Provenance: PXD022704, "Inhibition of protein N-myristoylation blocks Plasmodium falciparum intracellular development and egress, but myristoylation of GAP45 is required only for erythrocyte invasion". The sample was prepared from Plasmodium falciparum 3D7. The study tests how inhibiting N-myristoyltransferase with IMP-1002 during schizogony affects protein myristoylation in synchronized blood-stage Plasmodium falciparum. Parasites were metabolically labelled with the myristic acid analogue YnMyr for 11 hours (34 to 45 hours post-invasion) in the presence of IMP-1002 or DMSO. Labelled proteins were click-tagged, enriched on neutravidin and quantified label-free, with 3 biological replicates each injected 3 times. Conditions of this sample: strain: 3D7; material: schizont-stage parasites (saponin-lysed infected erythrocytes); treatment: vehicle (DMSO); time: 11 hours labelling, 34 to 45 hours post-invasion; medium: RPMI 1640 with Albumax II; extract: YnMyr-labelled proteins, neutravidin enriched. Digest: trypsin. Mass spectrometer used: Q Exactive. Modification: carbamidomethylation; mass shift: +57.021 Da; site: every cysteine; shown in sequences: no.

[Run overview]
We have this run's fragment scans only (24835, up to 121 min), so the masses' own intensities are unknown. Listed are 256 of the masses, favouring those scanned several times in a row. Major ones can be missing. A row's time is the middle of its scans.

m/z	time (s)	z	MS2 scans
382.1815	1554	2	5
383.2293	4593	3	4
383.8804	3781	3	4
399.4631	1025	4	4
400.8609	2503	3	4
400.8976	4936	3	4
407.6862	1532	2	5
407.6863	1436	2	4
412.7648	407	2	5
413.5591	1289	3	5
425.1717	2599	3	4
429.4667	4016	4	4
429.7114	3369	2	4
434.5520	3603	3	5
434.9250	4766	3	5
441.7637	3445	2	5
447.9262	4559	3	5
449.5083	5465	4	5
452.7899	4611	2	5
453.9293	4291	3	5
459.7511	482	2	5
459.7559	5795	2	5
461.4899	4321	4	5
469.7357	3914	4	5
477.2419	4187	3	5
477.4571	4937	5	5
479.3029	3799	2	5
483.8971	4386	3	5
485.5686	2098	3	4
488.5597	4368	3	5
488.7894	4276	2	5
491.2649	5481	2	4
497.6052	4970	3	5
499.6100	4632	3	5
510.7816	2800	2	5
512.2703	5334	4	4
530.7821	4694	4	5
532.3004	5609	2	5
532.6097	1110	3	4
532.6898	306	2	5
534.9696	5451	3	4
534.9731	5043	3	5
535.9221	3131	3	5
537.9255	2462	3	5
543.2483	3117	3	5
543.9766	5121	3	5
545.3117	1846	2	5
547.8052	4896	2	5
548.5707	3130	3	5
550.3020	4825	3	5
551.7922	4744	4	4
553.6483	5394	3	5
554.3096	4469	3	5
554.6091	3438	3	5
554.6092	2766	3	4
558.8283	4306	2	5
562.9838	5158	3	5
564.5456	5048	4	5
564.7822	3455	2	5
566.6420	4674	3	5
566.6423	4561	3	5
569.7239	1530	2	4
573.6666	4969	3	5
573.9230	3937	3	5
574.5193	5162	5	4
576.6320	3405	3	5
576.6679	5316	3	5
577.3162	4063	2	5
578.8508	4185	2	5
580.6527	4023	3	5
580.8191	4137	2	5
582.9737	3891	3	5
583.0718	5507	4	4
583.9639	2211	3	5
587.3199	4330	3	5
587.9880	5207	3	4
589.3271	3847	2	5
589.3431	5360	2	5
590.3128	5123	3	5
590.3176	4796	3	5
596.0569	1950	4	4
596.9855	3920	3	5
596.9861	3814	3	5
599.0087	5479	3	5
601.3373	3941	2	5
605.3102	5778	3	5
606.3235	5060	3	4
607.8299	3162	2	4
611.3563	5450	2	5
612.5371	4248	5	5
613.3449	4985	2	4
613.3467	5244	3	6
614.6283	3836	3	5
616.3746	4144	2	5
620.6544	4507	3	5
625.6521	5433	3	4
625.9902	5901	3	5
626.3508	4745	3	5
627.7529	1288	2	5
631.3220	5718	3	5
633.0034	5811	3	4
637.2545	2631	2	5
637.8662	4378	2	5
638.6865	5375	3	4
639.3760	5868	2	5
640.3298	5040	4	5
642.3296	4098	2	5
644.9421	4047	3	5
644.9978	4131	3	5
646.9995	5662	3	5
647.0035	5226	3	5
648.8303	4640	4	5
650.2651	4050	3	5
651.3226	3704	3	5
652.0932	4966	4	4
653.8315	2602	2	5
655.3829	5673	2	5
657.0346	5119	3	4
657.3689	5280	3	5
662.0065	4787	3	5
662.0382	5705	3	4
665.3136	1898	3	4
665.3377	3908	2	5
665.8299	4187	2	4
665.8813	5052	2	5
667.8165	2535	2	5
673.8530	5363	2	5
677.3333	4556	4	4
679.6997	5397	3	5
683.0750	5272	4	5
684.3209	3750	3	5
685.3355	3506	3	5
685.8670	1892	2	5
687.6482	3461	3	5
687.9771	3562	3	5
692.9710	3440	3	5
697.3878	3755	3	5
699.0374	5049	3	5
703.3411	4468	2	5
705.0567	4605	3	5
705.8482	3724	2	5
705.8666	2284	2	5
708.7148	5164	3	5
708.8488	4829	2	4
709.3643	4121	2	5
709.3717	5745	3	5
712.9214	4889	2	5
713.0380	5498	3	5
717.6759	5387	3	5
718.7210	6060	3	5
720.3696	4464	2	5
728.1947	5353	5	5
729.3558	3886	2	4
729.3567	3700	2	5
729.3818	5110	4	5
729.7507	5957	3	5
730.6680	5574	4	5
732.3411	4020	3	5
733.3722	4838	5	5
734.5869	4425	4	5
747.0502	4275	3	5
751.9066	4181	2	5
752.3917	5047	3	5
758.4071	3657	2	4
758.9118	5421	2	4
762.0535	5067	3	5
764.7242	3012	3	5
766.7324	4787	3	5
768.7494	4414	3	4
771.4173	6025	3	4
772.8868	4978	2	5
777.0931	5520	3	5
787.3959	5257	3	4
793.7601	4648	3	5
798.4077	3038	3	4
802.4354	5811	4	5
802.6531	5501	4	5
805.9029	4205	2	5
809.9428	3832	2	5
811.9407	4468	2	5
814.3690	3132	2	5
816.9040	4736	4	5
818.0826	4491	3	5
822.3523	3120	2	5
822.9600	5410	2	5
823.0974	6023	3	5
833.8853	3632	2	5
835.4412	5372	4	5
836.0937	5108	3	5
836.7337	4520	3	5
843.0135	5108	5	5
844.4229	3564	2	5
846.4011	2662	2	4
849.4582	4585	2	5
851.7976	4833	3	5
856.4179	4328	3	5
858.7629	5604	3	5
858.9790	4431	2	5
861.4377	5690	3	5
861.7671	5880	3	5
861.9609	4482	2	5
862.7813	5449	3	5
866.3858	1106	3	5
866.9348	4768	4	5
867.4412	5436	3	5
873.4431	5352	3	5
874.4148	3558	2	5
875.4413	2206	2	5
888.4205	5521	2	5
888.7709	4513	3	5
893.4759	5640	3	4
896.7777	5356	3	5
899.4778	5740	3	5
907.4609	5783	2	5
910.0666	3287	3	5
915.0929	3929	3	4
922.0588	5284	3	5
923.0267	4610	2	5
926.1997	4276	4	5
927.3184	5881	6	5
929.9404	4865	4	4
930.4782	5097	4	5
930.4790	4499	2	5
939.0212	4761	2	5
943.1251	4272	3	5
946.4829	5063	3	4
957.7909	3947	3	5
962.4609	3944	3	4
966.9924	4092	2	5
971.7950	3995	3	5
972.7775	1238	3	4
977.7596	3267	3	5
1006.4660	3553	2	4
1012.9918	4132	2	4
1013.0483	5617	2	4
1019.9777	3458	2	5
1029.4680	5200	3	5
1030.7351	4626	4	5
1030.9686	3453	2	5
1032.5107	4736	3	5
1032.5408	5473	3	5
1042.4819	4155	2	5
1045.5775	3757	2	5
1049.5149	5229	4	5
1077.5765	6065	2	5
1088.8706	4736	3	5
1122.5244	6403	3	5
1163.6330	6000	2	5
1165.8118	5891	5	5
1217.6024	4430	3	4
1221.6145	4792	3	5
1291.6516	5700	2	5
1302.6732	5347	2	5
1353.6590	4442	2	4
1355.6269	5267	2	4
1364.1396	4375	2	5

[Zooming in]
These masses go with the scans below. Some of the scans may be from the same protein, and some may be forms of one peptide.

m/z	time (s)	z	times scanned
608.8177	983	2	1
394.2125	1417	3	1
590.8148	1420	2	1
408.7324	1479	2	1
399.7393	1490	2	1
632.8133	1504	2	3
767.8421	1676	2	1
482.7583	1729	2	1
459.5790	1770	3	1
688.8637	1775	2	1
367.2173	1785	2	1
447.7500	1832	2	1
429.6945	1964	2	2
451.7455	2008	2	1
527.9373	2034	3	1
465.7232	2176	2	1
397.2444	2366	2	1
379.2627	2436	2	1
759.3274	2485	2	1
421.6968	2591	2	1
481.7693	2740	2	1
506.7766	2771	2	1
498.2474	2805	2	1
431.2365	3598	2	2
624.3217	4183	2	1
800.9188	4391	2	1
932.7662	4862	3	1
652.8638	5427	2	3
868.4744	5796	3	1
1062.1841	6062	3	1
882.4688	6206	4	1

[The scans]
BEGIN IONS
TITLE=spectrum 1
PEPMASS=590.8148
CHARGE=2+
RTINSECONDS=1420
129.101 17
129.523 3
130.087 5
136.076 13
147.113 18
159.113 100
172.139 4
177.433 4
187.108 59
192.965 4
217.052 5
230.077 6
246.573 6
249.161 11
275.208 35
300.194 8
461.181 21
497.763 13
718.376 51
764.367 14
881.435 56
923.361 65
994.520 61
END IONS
Putative peptide: SVLYDNVDKK, probability 99%
Peak labels: a2 159.11, y8 994.52, b2 187.11, y7 881.44, y6 718.38, y2 275.21, y1 147.11, y1-18 129.10, imm. Y 136.08, y8(2+) 497.76, b3 300.19, int. DN 230.08, y1-17 130.09

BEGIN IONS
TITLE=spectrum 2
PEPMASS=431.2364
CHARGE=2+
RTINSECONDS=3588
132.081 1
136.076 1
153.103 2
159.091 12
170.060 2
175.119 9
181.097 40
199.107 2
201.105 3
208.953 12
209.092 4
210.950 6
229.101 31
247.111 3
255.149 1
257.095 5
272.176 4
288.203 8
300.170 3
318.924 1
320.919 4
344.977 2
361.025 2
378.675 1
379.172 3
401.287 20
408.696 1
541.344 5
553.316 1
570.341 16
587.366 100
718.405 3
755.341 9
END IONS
Putative peptide: not identified

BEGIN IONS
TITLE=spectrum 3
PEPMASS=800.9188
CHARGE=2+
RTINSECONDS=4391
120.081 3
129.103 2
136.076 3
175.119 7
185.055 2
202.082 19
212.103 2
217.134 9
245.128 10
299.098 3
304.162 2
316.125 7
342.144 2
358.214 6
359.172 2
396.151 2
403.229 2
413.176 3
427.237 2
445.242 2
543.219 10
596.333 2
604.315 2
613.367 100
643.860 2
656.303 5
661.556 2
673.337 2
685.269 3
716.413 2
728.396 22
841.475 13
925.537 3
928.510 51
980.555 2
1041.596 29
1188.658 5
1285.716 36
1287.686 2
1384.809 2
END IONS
Putative peptide: SNNPFLSIDPIVER, probability 99%
Peak labels: y5 613.37, y8 928.51, y11 1285.72, y9 1041.60, y6 728.40, b2 202.08, y7 841.48, b5-17 543.22, int. PF 245.13, int. PF-28 217.13, y1 175.12, b3 316.13, int. PFL 358.21, b6-17 656.30, y10 1188.66, b3-17 299.10, b4 413.18, imm. F 120.08, b4-17 396.15, int. PFLS 445.24, int. NPF 359.17, y2 304.16, y3 403.23, b6 673.34, int. NP 212.10, b2-17 185.06, y5-17 596.33

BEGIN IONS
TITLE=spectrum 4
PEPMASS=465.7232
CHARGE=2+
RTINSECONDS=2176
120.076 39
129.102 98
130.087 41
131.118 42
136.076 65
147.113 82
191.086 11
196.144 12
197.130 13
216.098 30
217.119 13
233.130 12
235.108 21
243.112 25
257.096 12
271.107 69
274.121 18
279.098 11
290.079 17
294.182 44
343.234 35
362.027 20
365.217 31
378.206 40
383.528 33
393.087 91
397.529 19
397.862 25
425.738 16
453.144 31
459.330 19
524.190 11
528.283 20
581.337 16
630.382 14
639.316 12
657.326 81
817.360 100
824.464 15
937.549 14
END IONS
Putative peptide: LCEYAFK, probability 99%
Peak labels: y6 817.36, y1-18 129.10, y1 147.11, y5 657.33, imm. Y 136.08, y2 294.18, y1-17 130.09, int. CEY 453.14, y3 365.22, y4 528.28, b2 274.12, y5-18 639.32
Likely interfering peptide: MSQLLGHTSVPVK, charge 3, m/z 466.26; its peaks: y3 343.23, y6 630.38, y8 824.46, y9 937.55

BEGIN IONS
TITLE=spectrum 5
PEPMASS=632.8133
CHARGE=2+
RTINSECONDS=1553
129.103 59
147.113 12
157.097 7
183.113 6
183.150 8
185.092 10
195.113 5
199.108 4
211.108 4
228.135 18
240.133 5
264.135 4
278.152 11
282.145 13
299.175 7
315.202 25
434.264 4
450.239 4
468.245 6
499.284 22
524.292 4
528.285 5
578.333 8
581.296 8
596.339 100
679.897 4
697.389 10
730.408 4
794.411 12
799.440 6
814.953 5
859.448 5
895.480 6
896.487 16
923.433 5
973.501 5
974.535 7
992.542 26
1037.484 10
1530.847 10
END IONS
Putative peptide: LNNENVM(+15.99)SSLK, probability 99%
Peak labels: y1-18 129.10, b2 228.14, y5-18(2+) 282.15, y7 794.41, y1 147.11, y9 1037.48, y5 581.30, y9-64 973.50, y8 923.43, y8-64 859.45, b2-17 211.11, y4 434.26, y7-64 730.41

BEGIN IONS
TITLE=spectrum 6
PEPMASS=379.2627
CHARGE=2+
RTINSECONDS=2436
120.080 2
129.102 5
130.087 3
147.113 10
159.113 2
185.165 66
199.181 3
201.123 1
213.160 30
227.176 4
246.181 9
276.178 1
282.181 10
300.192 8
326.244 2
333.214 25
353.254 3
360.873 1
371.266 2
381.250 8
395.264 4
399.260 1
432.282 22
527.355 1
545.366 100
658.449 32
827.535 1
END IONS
Putative peptide: VLLVSVK, probability 99%
Peak labels: y5 545.37, a2 185.17, y6 658.45, b2 213.16, y3 333.21, y4 432.28, int. LVS-18 282.18, y1 147.11, y2 246.18, int. LVS 300.19, y1-18 129.10, int. LL 227.18, int. LL-28 199.18, y1-17 130.09, b3 326.24, int. LVSV 399.26, y5-18 527.36

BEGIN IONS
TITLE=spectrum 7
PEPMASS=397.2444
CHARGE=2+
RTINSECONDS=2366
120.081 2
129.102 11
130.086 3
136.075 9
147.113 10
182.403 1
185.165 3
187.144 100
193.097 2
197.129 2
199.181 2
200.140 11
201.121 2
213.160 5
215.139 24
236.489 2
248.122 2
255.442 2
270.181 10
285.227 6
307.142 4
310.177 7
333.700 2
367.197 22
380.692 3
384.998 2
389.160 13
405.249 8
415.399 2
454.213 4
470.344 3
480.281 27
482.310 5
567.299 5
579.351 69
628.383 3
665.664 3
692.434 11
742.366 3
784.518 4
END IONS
Putative peptide: TLVLGYK, probability 95%
Peak labels: a2 187.14, y5 579.35, y4 480.28, b2 215.14, y3 367.20, y6 692.43, y1-18 129.10, y1 147.11, int. VLG 270.18, imm. Y 136.08, y2 310.18, int. LV 213.16, int. LV-28 185.17, y1-17 130.09, b2-18 197.13

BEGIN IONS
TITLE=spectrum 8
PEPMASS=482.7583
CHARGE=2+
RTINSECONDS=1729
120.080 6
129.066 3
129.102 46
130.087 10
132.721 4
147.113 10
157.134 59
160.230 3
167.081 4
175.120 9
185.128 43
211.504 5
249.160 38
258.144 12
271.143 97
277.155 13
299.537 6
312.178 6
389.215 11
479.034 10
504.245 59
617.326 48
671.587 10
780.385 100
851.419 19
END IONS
Putative peptide: LAYIDNQK, probability 99%
Peak labels: y6 780.39, a2 157.13, y4 504.25, y5 617.33, y1-18 129.10, b2 185.13, int. YI-28 249.16, y7 851.42, int. YI 277.16, y2-17 258.14, y3 389.22, y1 147.11, y1-17 130.09

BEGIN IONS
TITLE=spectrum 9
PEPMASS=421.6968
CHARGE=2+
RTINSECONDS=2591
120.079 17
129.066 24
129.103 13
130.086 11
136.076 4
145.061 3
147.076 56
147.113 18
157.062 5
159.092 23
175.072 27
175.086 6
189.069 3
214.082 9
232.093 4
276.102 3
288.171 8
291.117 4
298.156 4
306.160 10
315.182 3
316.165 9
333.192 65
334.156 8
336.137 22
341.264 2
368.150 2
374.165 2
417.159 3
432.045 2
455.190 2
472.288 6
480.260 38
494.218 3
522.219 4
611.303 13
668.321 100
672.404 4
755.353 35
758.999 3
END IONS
Putative peptide: SSGMFWK, probability 99%
Peak labels: y5 668.32, y2 333.19, a2 147.08, y3 480.26, y6 755.35, b2 175.07, imm. W 159.09, int. GMF 336.14, y1 147.11, imm. F 120.08, y4 611.30, y1-18 129.10, y1-17 130.09, int. FW-28 306.16, b3-18 214.08, y2-17 316.17, int. FW 334.16, b2-18 157.06, b3 232.09, int. GMFW 522.22, int. GM 189.07, y2-18 315.18, int. SGM 276.10, int. SG 145.06

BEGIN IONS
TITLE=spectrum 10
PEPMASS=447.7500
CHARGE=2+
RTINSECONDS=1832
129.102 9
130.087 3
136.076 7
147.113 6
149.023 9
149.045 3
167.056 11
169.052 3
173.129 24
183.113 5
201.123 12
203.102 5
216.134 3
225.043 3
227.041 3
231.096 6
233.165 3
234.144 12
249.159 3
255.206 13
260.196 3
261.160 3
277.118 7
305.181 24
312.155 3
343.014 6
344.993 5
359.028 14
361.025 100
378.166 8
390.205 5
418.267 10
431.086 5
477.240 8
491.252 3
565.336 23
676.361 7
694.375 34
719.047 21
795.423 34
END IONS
Putative peptide: VTEFIASK, probability 99%
Peak labels: y6 694.38, y7 795.42, y3 305.18, a2 173.13, y5 565.34, y2 234.14, b2 201.12, y4 418.27, y1-18 129.10, int. TEF 378.17, b4 477.24, y6-18 676.36, int. EF 277.12, y1 147.11, int. TE 231.10, b2-18 183.11, int. EFI 390.21, int. TE-28 203.10, y1-17 130.09, y2-18 216.13, b3-18 312.16, int. FI-28 233.17, int. FI 261.16, int. TEFI 491.25

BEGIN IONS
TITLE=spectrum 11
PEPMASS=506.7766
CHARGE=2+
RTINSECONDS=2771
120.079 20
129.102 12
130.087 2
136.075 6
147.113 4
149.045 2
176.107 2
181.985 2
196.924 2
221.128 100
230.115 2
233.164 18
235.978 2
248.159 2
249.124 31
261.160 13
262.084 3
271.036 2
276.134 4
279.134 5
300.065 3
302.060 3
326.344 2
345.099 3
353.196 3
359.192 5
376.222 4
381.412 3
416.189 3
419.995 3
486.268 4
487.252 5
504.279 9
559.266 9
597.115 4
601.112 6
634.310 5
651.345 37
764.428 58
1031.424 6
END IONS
Putative peptide: TFLFQQTK, probability 99%
Peak labels: a2 221.13, y6 764.43, y5 651.35, b2 249.12, imm. F 120.08, int. FL-28 233.16, int. FL 261.16, y1-18 129.10, y4 504.28, y4-17 487.25, y5-17 634.31, y3-17 359.19, y3 376.22, y4-18 486.27, y1 147.11, int. FQ 276.13, int. QT 230.12, y2 248.16, y1-17 130.09

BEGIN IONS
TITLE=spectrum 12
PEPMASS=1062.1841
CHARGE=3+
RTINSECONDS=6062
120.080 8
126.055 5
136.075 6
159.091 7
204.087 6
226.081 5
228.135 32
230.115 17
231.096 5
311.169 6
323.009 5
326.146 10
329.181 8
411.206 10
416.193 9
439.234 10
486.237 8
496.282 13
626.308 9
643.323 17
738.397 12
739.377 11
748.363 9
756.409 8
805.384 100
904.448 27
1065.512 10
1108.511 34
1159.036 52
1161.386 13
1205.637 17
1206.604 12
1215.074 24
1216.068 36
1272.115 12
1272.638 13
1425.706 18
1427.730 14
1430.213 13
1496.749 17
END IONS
Putative peptide: none found

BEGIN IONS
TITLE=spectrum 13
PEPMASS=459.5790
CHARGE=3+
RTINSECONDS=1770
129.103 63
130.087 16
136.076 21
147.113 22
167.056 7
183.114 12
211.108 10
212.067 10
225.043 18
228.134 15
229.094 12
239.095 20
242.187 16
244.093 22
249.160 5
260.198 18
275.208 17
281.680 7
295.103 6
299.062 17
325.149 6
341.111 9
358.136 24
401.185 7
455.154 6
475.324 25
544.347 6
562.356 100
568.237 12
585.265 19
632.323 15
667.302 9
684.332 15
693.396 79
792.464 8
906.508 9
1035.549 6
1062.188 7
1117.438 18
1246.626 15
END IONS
Compared with scan 5, this peptide measures about 112.10 Da heavier. The peaks in common include scan 5's b2 and y1. Shifted by that mass: scan 5's y5 to 693.40 (y6 here), y7 to 906.51 (y8 here), y8 to 1035.55 (y9 here).
Putative peptide: LNNENVMSSLKK, probability 99%
Peak labels: y5 562.36, y6 693.40, y1-18 129.10, y4 475.32, int. NNE 358.14, y1 147.11, int. NE 244.09, b5 585.27, y2 275.21, y1-17 130.09, int. LK 242.19, b6 684.33, y11(2+) 632.32, b2 228.13, b5-17 568.24, int. NN 229.09, b2-17 211.11, y8 906.51, b6-17 667.30, y7 792.46, y5(2+) 281.68, y9 1035.55, b3-17 325.15, y5-18 544.35

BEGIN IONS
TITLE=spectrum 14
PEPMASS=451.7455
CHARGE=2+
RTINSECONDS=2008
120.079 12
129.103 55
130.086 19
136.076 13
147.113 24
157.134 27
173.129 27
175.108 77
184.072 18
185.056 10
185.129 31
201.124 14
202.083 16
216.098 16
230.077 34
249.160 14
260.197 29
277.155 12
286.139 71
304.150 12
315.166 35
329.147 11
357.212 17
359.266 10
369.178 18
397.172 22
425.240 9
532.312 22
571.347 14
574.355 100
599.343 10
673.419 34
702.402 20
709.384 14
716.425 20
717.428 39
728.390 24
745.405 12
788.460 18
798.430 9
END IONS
Putative peptide: IDGEEVLK, probability 90%
Peak labels: b3 286.14, y1-18 129.10, y2 260.20, y1 147.11, b4-18 397.17, y1-17 130.09, a2 201.12, y5-18 599.34, y3 359.27

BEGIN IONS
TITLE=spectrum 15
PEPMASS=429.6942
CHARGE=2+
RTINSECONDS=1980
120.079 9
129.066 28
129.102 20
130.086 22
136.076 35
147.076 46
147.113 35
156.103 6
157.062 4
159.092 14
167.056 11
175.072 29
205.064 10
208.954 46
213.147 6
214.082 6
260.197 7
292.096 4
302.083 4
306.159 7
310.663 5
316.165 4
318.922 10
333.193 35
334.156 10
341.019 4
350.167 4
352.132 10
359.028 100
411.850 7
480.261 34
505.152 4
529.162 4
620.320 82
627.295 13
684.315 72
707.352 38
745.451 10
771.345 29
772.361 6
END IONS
Against scan 9, this peptide measures about 15.99 Da heavier. Shared peaks include scan 9's b2, y1, y2 and y3. Shifted by that mass: scan 9's y4 to 627.30, y5 to 684.32, y6 to 771.35.
Putative peptide: SSGM(+15.99)FWK, probability 99%
Peak labels: y5-64 620.32, y5 684.32, a2 147.08, y6-64 707.35, y1 147.11, y2 333.19, y3 480.26, b2 175.07, y6 771.35, y1-17 130.09, y1-18 129.10, imm. W 159.09, y4 627.30, int. FW 334.16, int. GM(+15.99) 205.06, int. GM(+15.99)F 352.13, imm. F 120.08, int. FW-28 306.16, b3-18 214.08, y2-17 316.17, b2-18 157.06, int. SGM(+15.99) 292.10

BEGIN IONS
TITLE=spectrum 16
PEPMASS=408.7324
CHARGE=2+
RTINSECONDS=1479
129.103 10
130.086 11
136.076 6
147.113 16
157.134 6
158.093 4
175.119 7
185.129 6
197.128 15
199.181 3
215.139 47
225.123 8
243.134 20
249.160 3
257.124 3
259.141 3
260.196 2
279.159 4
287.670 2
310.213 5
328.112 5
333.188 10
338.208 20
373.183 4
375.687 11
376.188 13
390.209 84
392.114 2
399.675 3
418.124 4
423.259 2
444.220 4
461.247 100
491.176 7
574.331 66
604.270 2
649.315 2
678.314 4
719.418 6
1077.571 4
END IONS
Putative peptide: ELLAGGTR, probability 99%
Peak labels: y5 461.25, y4 390.21, y6 574.33, a2 215.14, b2 243.13, b3-18 338.21, y3 333.19, b2-18 225.12, y1 175.12, int. LA 185.13, int. LA-28 157.13, y6-17(2+) 279.16, y4-17 373.18, y1-17 158.09, y5-17 444.22, y2-17 259.14, y6(2+) 287.67

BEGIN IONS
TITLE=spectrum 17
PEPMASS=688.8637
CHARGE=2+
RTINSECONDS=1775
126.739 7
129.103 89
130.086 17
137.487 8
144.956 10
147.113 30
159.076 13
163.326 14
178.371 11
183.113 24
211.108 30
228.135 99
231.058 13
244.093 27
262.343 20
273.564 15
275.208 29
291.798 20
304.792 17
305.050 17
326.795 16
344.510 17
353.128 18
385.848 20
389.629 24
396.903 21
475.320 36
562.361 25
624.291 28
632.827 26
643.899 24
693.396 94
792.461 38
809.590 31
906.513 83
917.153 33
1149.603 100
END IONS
Same neutral mass as scan 13, in a different charge state and at about the same time. Shared peaks include that scan's b2, y1, y2, y4, y5, y6, y7 and y8.
Putative peptide: LNNENVMSSLKK, probability 99%
Peak labels: y10 1149.60, b2 228.14, y6 693.40, y1-18 129.10, y8 906.51, y7 792.46, y4 475.32, b2-17 211.11, y1 147.11, y2 275.21, int. NE 244.09, y5 562.36, y1-17 130.09

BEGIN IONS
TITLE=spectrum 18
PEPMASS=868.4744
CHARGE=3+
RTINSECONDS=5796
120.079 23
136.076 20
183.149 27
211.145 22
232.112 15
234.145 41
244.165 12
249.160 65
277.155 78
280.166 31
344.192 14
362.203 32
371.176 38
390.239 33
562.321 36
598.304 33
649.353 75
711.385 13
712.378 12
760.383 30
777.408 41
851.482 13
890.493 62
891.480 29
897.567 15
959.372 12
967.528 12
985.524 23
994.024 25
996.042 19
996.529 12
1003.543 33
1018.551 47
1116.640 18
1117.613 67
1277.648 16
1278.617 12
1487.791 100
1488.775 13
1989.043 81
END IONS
Putative peptide: YIILSGLGDALPLCVQLQSSLQSK, probability 99%
Peak labels: y13 1487.79, b2 277.16, y6 649.35, y10 1117.61, a2 249.16, y8 890.49, y9 1018.55, y2 234.15, y7 777.41, int. PLC 371.18, y5 562.32, b3 390.24, int. PLCVQ 598.30, b10 1003.54, y3 362.20, y7-17 760.38, int. LP-28 183.15, b10-18 985.52, int. LP 211.15, imm. Y 136.08, b11 1116.64, y11 1277.65, y3-18 344.19, int. PLCVQL 711.39

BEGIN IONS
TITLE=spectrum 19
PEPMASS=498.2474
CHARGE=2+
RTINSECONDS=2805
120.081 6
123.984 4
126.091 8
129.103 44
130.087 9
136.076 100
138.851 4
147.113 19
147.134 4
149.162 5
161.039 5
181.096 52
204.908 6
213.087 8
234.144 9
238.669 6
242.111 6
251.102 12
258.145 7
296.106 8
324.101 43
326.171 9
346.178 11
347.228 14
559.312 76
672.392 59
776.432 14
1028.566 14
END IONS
Putative peptide: YCLPDISK, probability 95%
Peak labels: imm. Y 136.08, y5 559.31, y6 672.39, y1-18 129.10, b2 324.10, y1 147.11, y3 347.23, int. LPD 326.17, y1-17 130.09, y2 234.14, int. PD 213.09, a2 296.11

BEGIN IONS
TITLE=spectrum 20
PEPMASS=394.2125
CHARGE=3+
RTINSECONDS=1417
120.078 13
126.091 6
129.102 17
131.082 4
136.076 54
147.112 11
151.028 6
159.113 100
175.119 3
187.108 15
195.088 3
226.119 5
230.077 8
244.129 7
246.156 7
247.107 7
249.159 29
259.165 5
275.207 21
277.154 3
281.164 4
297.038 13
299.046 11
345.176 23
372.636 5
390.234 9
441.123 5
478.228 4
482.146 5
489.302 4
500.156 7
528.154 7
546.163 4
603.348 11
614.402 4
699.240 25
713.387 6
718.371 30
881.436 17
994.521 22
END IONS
Same neutral mass as scan 1, at another charge and at about the same time. The peaks in common include that scan's b2, y1, y2, y6, y7 and y8.
Putative peptide: SVLYDNVDKK, probability 99%
Peak labels: a2 159.11, imm. Y 136.08, y6 718.37, int. LY-28 249.16, y8 994.52, y2 275.21, y1-18 129.10, y7 881.44, b2 187.11, y1 147.11, y5 603.35, y3 390.23, int. DN 230.08, int. DK 244.13, y4 489.30, int. LY 277.15

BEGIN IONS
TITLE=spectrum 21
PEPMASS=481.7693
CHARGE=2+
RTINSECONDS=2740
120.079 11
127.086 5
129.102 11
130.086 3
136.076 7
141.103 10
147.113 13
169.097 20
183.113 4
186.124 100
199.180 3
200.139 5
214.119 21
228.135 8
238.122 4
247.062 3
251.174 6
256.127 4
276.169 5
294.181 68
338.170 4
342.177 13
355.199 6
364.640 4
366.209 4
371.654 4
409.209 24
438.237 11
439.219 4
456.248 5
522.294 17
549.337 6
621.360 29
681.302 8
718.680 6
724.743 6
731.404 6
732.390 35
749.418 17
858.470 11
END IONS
Putative peptide: NVQVIDFK, probability 99%
Peak labels: a2 186.12, y2 294.18, y6-17 732.39, y5 621.36, y3 409.21, b2 214.12, y4 522.29, y6 749.42, b3 342.18, y1 147.11, y1-18 129.10, imm. F 120.08, int. VQ 228.14, y6-18 731.40, int. VQ-28 200.14, int. QVID 456.25, y2-18 276.17, y6-18(2+) 366.21, y1-17 130.09

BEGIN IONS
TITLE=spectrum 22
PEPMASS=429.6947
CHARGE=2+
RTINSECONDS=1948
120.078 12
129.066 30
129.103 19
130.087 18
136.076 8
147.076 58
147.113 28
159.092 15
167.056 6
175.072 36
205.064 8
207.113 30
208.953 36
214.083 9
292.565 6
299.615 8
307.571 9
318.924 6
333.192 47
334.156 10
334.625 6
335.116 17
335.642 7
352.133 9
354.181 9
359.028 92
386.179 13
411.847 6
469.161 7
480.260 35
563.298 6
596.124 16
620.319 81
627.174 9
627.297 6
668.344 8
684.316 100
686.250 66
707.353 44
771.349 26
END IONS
Same precursor as scan 15. Shared peaks include that scan's b2, y1, y2, y3, y4, y5 and y6.
Putative peptide: SSGM(+15.99)FWK, probability 99%
Peak labels: y5 684.32, y5-64 620.32, a2 147.08, y2 333.19, y6-64 707.35, b2 175.07, y3 480.26, y1 147.11, y6 771.35, y1-18 129.10, y1-17 130.09, imm. W 159.09, y6(2+) 386.18, imm. F 120.08, int. FW 334.16, b3-18 214.08, y6-64(2+) 354.18, int. GM(+15.99)F 352.13, int. GM(+15.99) 205.06, y4 627.30, y4-64 563.30

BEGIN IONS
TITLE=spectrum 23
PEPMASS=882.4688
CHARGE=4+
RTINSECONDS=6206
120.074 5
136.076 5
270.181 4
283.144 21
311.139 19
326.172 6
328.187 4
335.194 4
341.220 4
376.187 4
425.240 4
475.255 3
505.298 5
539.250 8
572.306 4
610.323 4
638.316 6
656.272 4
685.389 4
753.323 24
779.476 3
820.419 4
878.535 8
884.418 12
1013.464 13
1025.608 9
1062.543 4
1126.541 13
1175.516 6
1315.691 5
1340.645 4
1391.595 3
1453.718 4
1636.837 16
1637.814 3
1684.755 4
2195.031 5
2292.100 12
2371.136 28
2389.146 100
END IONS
Putative peptide: LGVIAPIDVFIPPGPTGMDPSHTSFFQSLGISTK, probability 90%
Peak labels: y23 2389.15, y23-18 2371.14, y15 1636.84, y22 2292.10, b10 1025.61, b9 878.54, int. PID 326.17, y21 2195.03, y12 1315.69, y5 505.30, int. PIDVF 572.31, b3 270.18, int. GVIA 341.22, int. PIDV 425.24, y3 335.19, int. PIDVFI 685.39, int. IDV 328.19, int. IDVF 475.26, b8 779.48

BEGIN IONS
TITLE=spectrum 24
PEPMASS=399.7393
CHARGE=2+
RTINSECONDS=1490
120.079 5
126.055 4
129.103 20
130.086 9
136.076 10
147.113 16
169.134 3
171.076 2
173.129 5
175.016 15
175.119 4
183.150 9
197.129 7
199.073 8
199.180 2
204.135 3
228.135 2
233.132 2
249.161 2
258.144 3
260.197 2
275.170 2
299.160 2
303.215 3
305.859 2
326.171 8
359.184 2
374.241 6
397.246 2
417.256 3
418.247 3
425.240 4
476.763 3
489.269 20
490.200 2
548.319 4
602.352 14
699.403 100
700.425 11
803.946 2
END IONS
Putative peptide: VPIDVQK, probability 98%
Peak labels: y6 699.40, y1-18 129.10, y4 489.27, y1 147.11, y5 602.35, y1-17 130.09, int. PID 326.17, b2 197.13, y3 374.24, b4 425.24, y2-17 258.14, a2 169.13, a4 397.25, int. VQ 228.14, y2 275.17

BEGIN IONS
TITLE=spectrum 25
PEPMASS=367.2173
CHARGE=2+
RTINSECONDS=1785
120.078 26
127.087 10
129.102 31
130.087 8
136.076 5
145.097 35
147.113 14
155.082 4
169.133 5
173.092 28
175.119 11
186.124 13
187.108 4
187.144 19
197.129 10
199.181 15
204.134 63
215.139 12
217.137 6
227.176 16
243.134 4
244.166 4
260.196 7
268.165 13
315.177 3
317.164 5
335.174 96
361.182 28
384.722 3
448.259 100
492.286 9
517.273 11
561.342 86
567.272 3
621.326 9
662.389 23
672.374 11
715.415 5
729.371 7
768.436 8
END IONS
Putative peptide: ATILMGK, probability 99%
Peak labels: y4 448.26, y3 335.17, y5 561.34, y2 204.13, a2 145.10, y1-18 129.10, b2 173.09, y6 662.39, int. TI-28 187.14, int. IL 227.18, int. IL-28 199.18, y1 147.11, y2-18 186.12, b3-18 268.17, int. TI 215.14, int. TI-18 197.13, y1-17 130.09, y3-18 317.16, b2-18 155.08, y2-17 187.11

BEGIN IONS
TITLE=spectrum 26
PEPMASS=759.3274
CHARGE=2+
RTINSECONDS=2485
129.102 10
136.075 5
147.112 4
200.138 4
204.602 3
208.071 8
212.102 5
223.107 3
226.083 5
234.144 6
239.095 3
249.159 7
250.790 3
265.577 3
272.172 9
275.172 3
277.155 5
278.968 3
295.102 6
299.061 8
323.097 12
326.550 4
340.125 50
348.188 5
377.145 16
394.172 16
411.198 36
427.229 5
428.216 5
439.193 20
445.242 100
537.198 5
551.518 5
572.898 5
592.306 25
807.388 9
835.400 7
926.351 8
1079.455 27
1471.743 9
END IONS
Putative peptide: (-17.03)-QNNVDENEFPNSK, probability 99%
Peak labels: y4 445.24, b3 340.13, a4 411.20, y9 1079.46, y5 592.31, b4 439.19, b3-17 323.10, y1-18 129.10, b8 926.35, b2-18 208.07, y7 835.40, y2 234.14, y3 348.19, b2 226.08, b5-17 537.20, y4-18 427.23, y4-17 428.22, int. PN 212.10, y1 147.11

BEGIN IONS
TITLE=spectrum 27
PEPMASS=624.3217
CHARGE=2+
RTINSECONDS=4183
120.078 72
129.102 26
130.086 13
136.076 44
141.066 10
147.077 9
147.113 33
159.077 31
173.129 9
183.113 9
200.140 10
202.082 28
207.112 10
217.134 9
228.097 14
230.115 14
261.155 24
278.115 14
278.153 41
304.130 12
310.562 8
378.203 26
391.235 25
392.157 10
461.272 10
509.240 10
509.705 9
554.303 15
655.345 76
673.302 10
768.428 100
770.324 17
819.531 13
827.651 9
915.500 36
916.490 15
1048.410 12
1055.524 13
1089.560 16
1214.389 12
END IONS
Putative peptide: GTSSFITYLMK, probability 99%
Peak labels: y6 768.43, y5 655.35, imm. Y 136.08, y2 278.15, y7 915.50, y1 147.11, b2 159.08, int. ITY 378.20, y1-18 129.10, y3 391.24, y9 1089.56, y4 554.30, b3-18 228.10, y1-17 130.09, b2-18 141.07, int. TYLM 509.24

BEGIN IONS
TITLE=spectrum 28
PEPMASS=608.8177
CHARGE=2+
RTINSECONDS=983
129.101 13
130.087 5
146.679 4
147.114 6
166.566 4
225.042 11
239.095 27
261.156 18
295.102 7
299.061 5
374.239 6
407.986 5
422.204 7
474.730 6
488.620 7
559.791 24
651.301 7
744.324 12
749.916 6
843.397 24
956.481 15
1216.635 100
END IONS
Putative peptide: unidentified

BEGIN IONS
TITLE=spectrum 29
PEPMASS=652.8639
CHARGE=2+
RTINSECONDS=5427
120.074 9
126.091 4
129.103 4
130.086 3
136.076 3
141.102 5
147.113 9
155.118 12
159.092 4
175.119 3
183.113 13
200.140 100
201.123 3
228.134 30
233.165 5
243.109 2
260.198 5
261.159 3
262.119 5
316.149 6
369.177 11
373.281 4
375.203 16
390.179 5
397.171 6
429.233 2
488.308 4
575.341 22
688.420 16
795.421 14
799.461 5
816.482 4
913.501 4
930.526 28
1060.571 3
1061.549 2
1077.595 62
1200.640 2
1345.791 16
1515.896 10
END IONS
Putative peptide: NIFNQLSDLIK, probability 99%
Peak labels: a2 200.14, y9 1077.60, b2 228.13, y8 930.53, y5 575.34, y6 688.42, b3 375.20, int. LS-18 183.11, y1 147.11, int. LSD 316.15, y7-17 799.46, int. IF-28 233.17, y2 260.20, int. FN 262.12, int. FNQ 390.18, y1-18 129.10, y4 488.31, y7 816.48, y3 373.28, y8-17 913.50, y9-17 1060.57, int. LS 201.12, y1-17 130.09, int. IF 261.16, int. NQ 243.11, int. LSDL 429.23

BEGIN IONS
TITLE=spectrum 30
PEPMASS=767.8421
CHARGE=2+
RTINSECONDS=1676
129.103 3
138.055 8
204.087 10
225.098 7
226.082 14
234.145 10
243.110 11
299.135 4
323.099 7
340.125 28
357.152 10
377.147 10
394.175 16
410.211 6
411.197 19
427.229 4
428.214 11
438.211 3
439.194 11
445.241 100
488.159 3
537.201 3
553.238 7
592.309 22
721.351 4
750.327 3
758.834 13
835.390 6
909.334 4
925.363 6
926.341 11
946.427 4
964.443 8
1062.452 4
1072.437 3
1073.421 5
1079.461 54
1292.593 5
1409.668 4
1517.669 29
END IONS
Against scan 26, this peptide measures about 17.03 Da heavier. Recurring here: that scan's y2, y4, y5, y7 and y9. Moved by the same mass: scan 26's b2 to 243.11, b3 to 357.15.
Putative peptide: QNNVDENEFPNSK, probability 99%
Peak labels: y4 445.24, y9 1079.46, b3-17 340.13, y5 592.31, b2-17 226.08, precursor-18(2+) 758.83, y4-17 428.21, b4-17 439.19, b2 243.11, b8-17 926.34, y2 234.15, b3 357.15, y8 964.44, b5-18 553.24, b2-18 225.10, b8-18 925.36, y7 835.39, y11 1292.59, b9-17 1073.42, y4-18 427.23, y8-18 946.43, int. PNS 299.14, y6 721.35, y9-17 1062.45, b4-18 438.21, b9-18 1072.44, y1-18 129.10

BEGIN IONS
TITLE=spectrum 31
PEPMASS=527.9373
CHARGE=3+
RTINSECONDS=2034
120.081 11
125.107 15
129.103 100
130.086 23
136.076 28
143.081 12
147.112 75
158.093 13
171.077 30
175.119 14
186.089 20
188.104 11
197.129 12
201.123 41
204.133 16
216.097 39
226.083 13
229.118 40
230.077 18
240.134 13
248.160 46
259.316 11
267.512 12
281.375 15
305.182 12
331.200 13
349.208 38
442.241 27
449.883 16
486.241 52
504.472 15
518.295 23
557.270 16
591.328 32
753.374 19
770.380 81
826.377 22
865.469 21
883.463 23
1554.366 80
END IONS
Putative peptide: NTNAANLLNVDHGTK, probability 99%
Peak labels: y1-18 129.10, y7 770.38, y1 147.11, y2 248.16, b2 216.10, y4 442.24, y8 883.46, y1-17 130.09, y5 557.27, y3 305.18, a2 188.10

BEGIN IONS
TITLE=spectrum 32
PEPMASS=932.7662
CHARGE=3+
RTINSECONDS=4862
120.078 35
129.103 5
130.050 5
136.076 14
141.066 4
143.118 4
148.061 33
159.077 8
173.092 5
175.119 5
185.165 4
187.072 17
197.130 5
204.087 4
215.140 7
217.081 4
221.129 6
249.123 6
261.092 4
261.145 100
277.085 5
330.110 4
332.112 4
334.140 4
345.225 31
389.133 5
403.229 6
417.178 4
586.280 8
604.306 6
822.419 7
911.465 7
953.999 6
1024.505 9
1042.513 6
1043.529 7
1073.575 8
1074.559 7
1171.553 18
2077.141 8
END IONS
Putative peptide: not identified

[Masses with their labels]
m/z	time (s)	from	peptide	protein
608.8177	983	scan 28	unassigned	-
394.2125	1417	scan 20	SVLYDNVDKK	ALBA4
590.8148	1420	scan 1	SVLYDNVDKK	ALBA4
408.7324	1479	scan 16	ELLAGGTR	ALBA4
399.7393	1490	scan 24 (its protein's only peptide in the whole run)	VPIDVQK	IscS (rests on one peptide)
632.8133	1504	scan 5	LNNENVM(+15.99)SSLK	UDP-galactose transporter, putative (Q8IIM9)
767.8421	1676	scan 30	QNNVDENEFPNSK	ALBA4
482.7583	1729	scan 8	LAYIDNQK	P-type ATPase, putative (O77368)
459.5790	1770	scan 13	LNNENVMSSLKK	UDP-galactose transporter, putative (Q8IIM9)
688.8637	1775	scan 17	LNNENVMSSLKK	UDP-galactose transporter, putative (Q8IIM9)
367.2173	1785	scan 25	ATILMGK	60S acidic ribosomal protein P0 (Q8II61)
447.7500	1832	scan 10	VTEFIASK	PF3D7_1116500
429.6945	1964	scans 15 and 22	SSGM(+15.99)FWK	UDP-galactose transporter, putative (Q8IIM9)
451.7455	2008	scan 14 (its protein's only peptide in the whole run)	IDGEEVLK	Merozoite surface protein 6 (Q8IJ54) (rests on one peptide)
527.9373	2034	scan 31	NTNAANLLNVDHGTK	P-type ATPase, putative (O77368)
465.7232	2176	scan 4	LCEYAFK	Fumarate hydratase (Q8I2N6)
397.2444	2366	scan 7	TLVLGYK	P-type ATPase, putative (O77368)
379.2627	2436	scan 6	VLLVSVK	ALBA4
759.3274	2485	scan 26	(-17.03)-QNNVDENEFPNSK	ALBA4
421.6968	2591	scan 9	SSGMFWK	UDP-galactose transporter, putative (Q8IIM9)
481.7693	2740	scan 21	NVQVIDFK	Fumarate hydratase (Q8I2N6)
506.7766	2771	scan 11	TFLFQQTK	Fumarate hydratase (Q8I2N6)
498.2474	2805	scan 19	YCLPDISK	P-type ATPase, putative (O77368)
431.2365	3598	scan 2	unassigned	-
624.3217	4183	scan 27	GTSSFITYLMK	PF3D7_1116500
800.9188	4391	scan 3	SNNPFLSIDPIVER	PF3D7_1116500
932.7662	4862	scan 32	unassigned	-
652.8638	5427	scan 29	NIFNQLSDLIK	PF3D7_1116500
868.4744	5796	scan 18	YIILSGLGDALPLCVQLQSSLQSK	ALBA4
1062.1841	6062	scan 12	unassigned	-
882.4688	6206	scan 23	LGVIAPIDVFIPPGPTGMDPSHTSFFQSLGISTK	60S acidic ribosomal protein P0 (Q8II61)

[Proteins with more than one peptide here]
- Scans 1, 6, 16, 18, 20, 26 and 30: 5 peptides of DNA/RNA-binding protein ALBA4 (ALBA4, A0A5K1K8Y8). These scans cover residues 11-30, 42-73 and 199-208 of its 372 residues.
- Scans 3, 10, 27 and 29: 4 peptides of Folate transporter 2 (PF3D7_1116500, Q8IIK1). These scans cover residues 5-18, 173-180, 231-241 and 398-408 of its 455 residues.
- Scans 4, 11 and 21: 3 peptides of Fumarate hydratase (PF3D7_0927300, Q8I2N6). These scans cover residues 133-139, 331-338 and 639-646 of its 681 residues.
- Scans 5, 9, 13, 15, 17 and 22: 3 peptides of UDP-galactose transporter, putative (PF3D7_1113300, Q8IIM9). These scans cover residues 7-13 and 86-97 of its 343 residues.
- Scans 7, 8, 19 and 31: 4 peptides of P-type ATPase, putative (PF3D7_0319000, O77368). These scans cover residues 208-215, 1149-1155, 1273-1287 and 1808-1815 of its 1864 residues.
- Scans 23 and 25: 2 peptides of 60S acidic ribosomal protein P0 (PF3D7_1130200, Q8II61). These scans cover residues 51-57 and 113-146 of its 316 residues.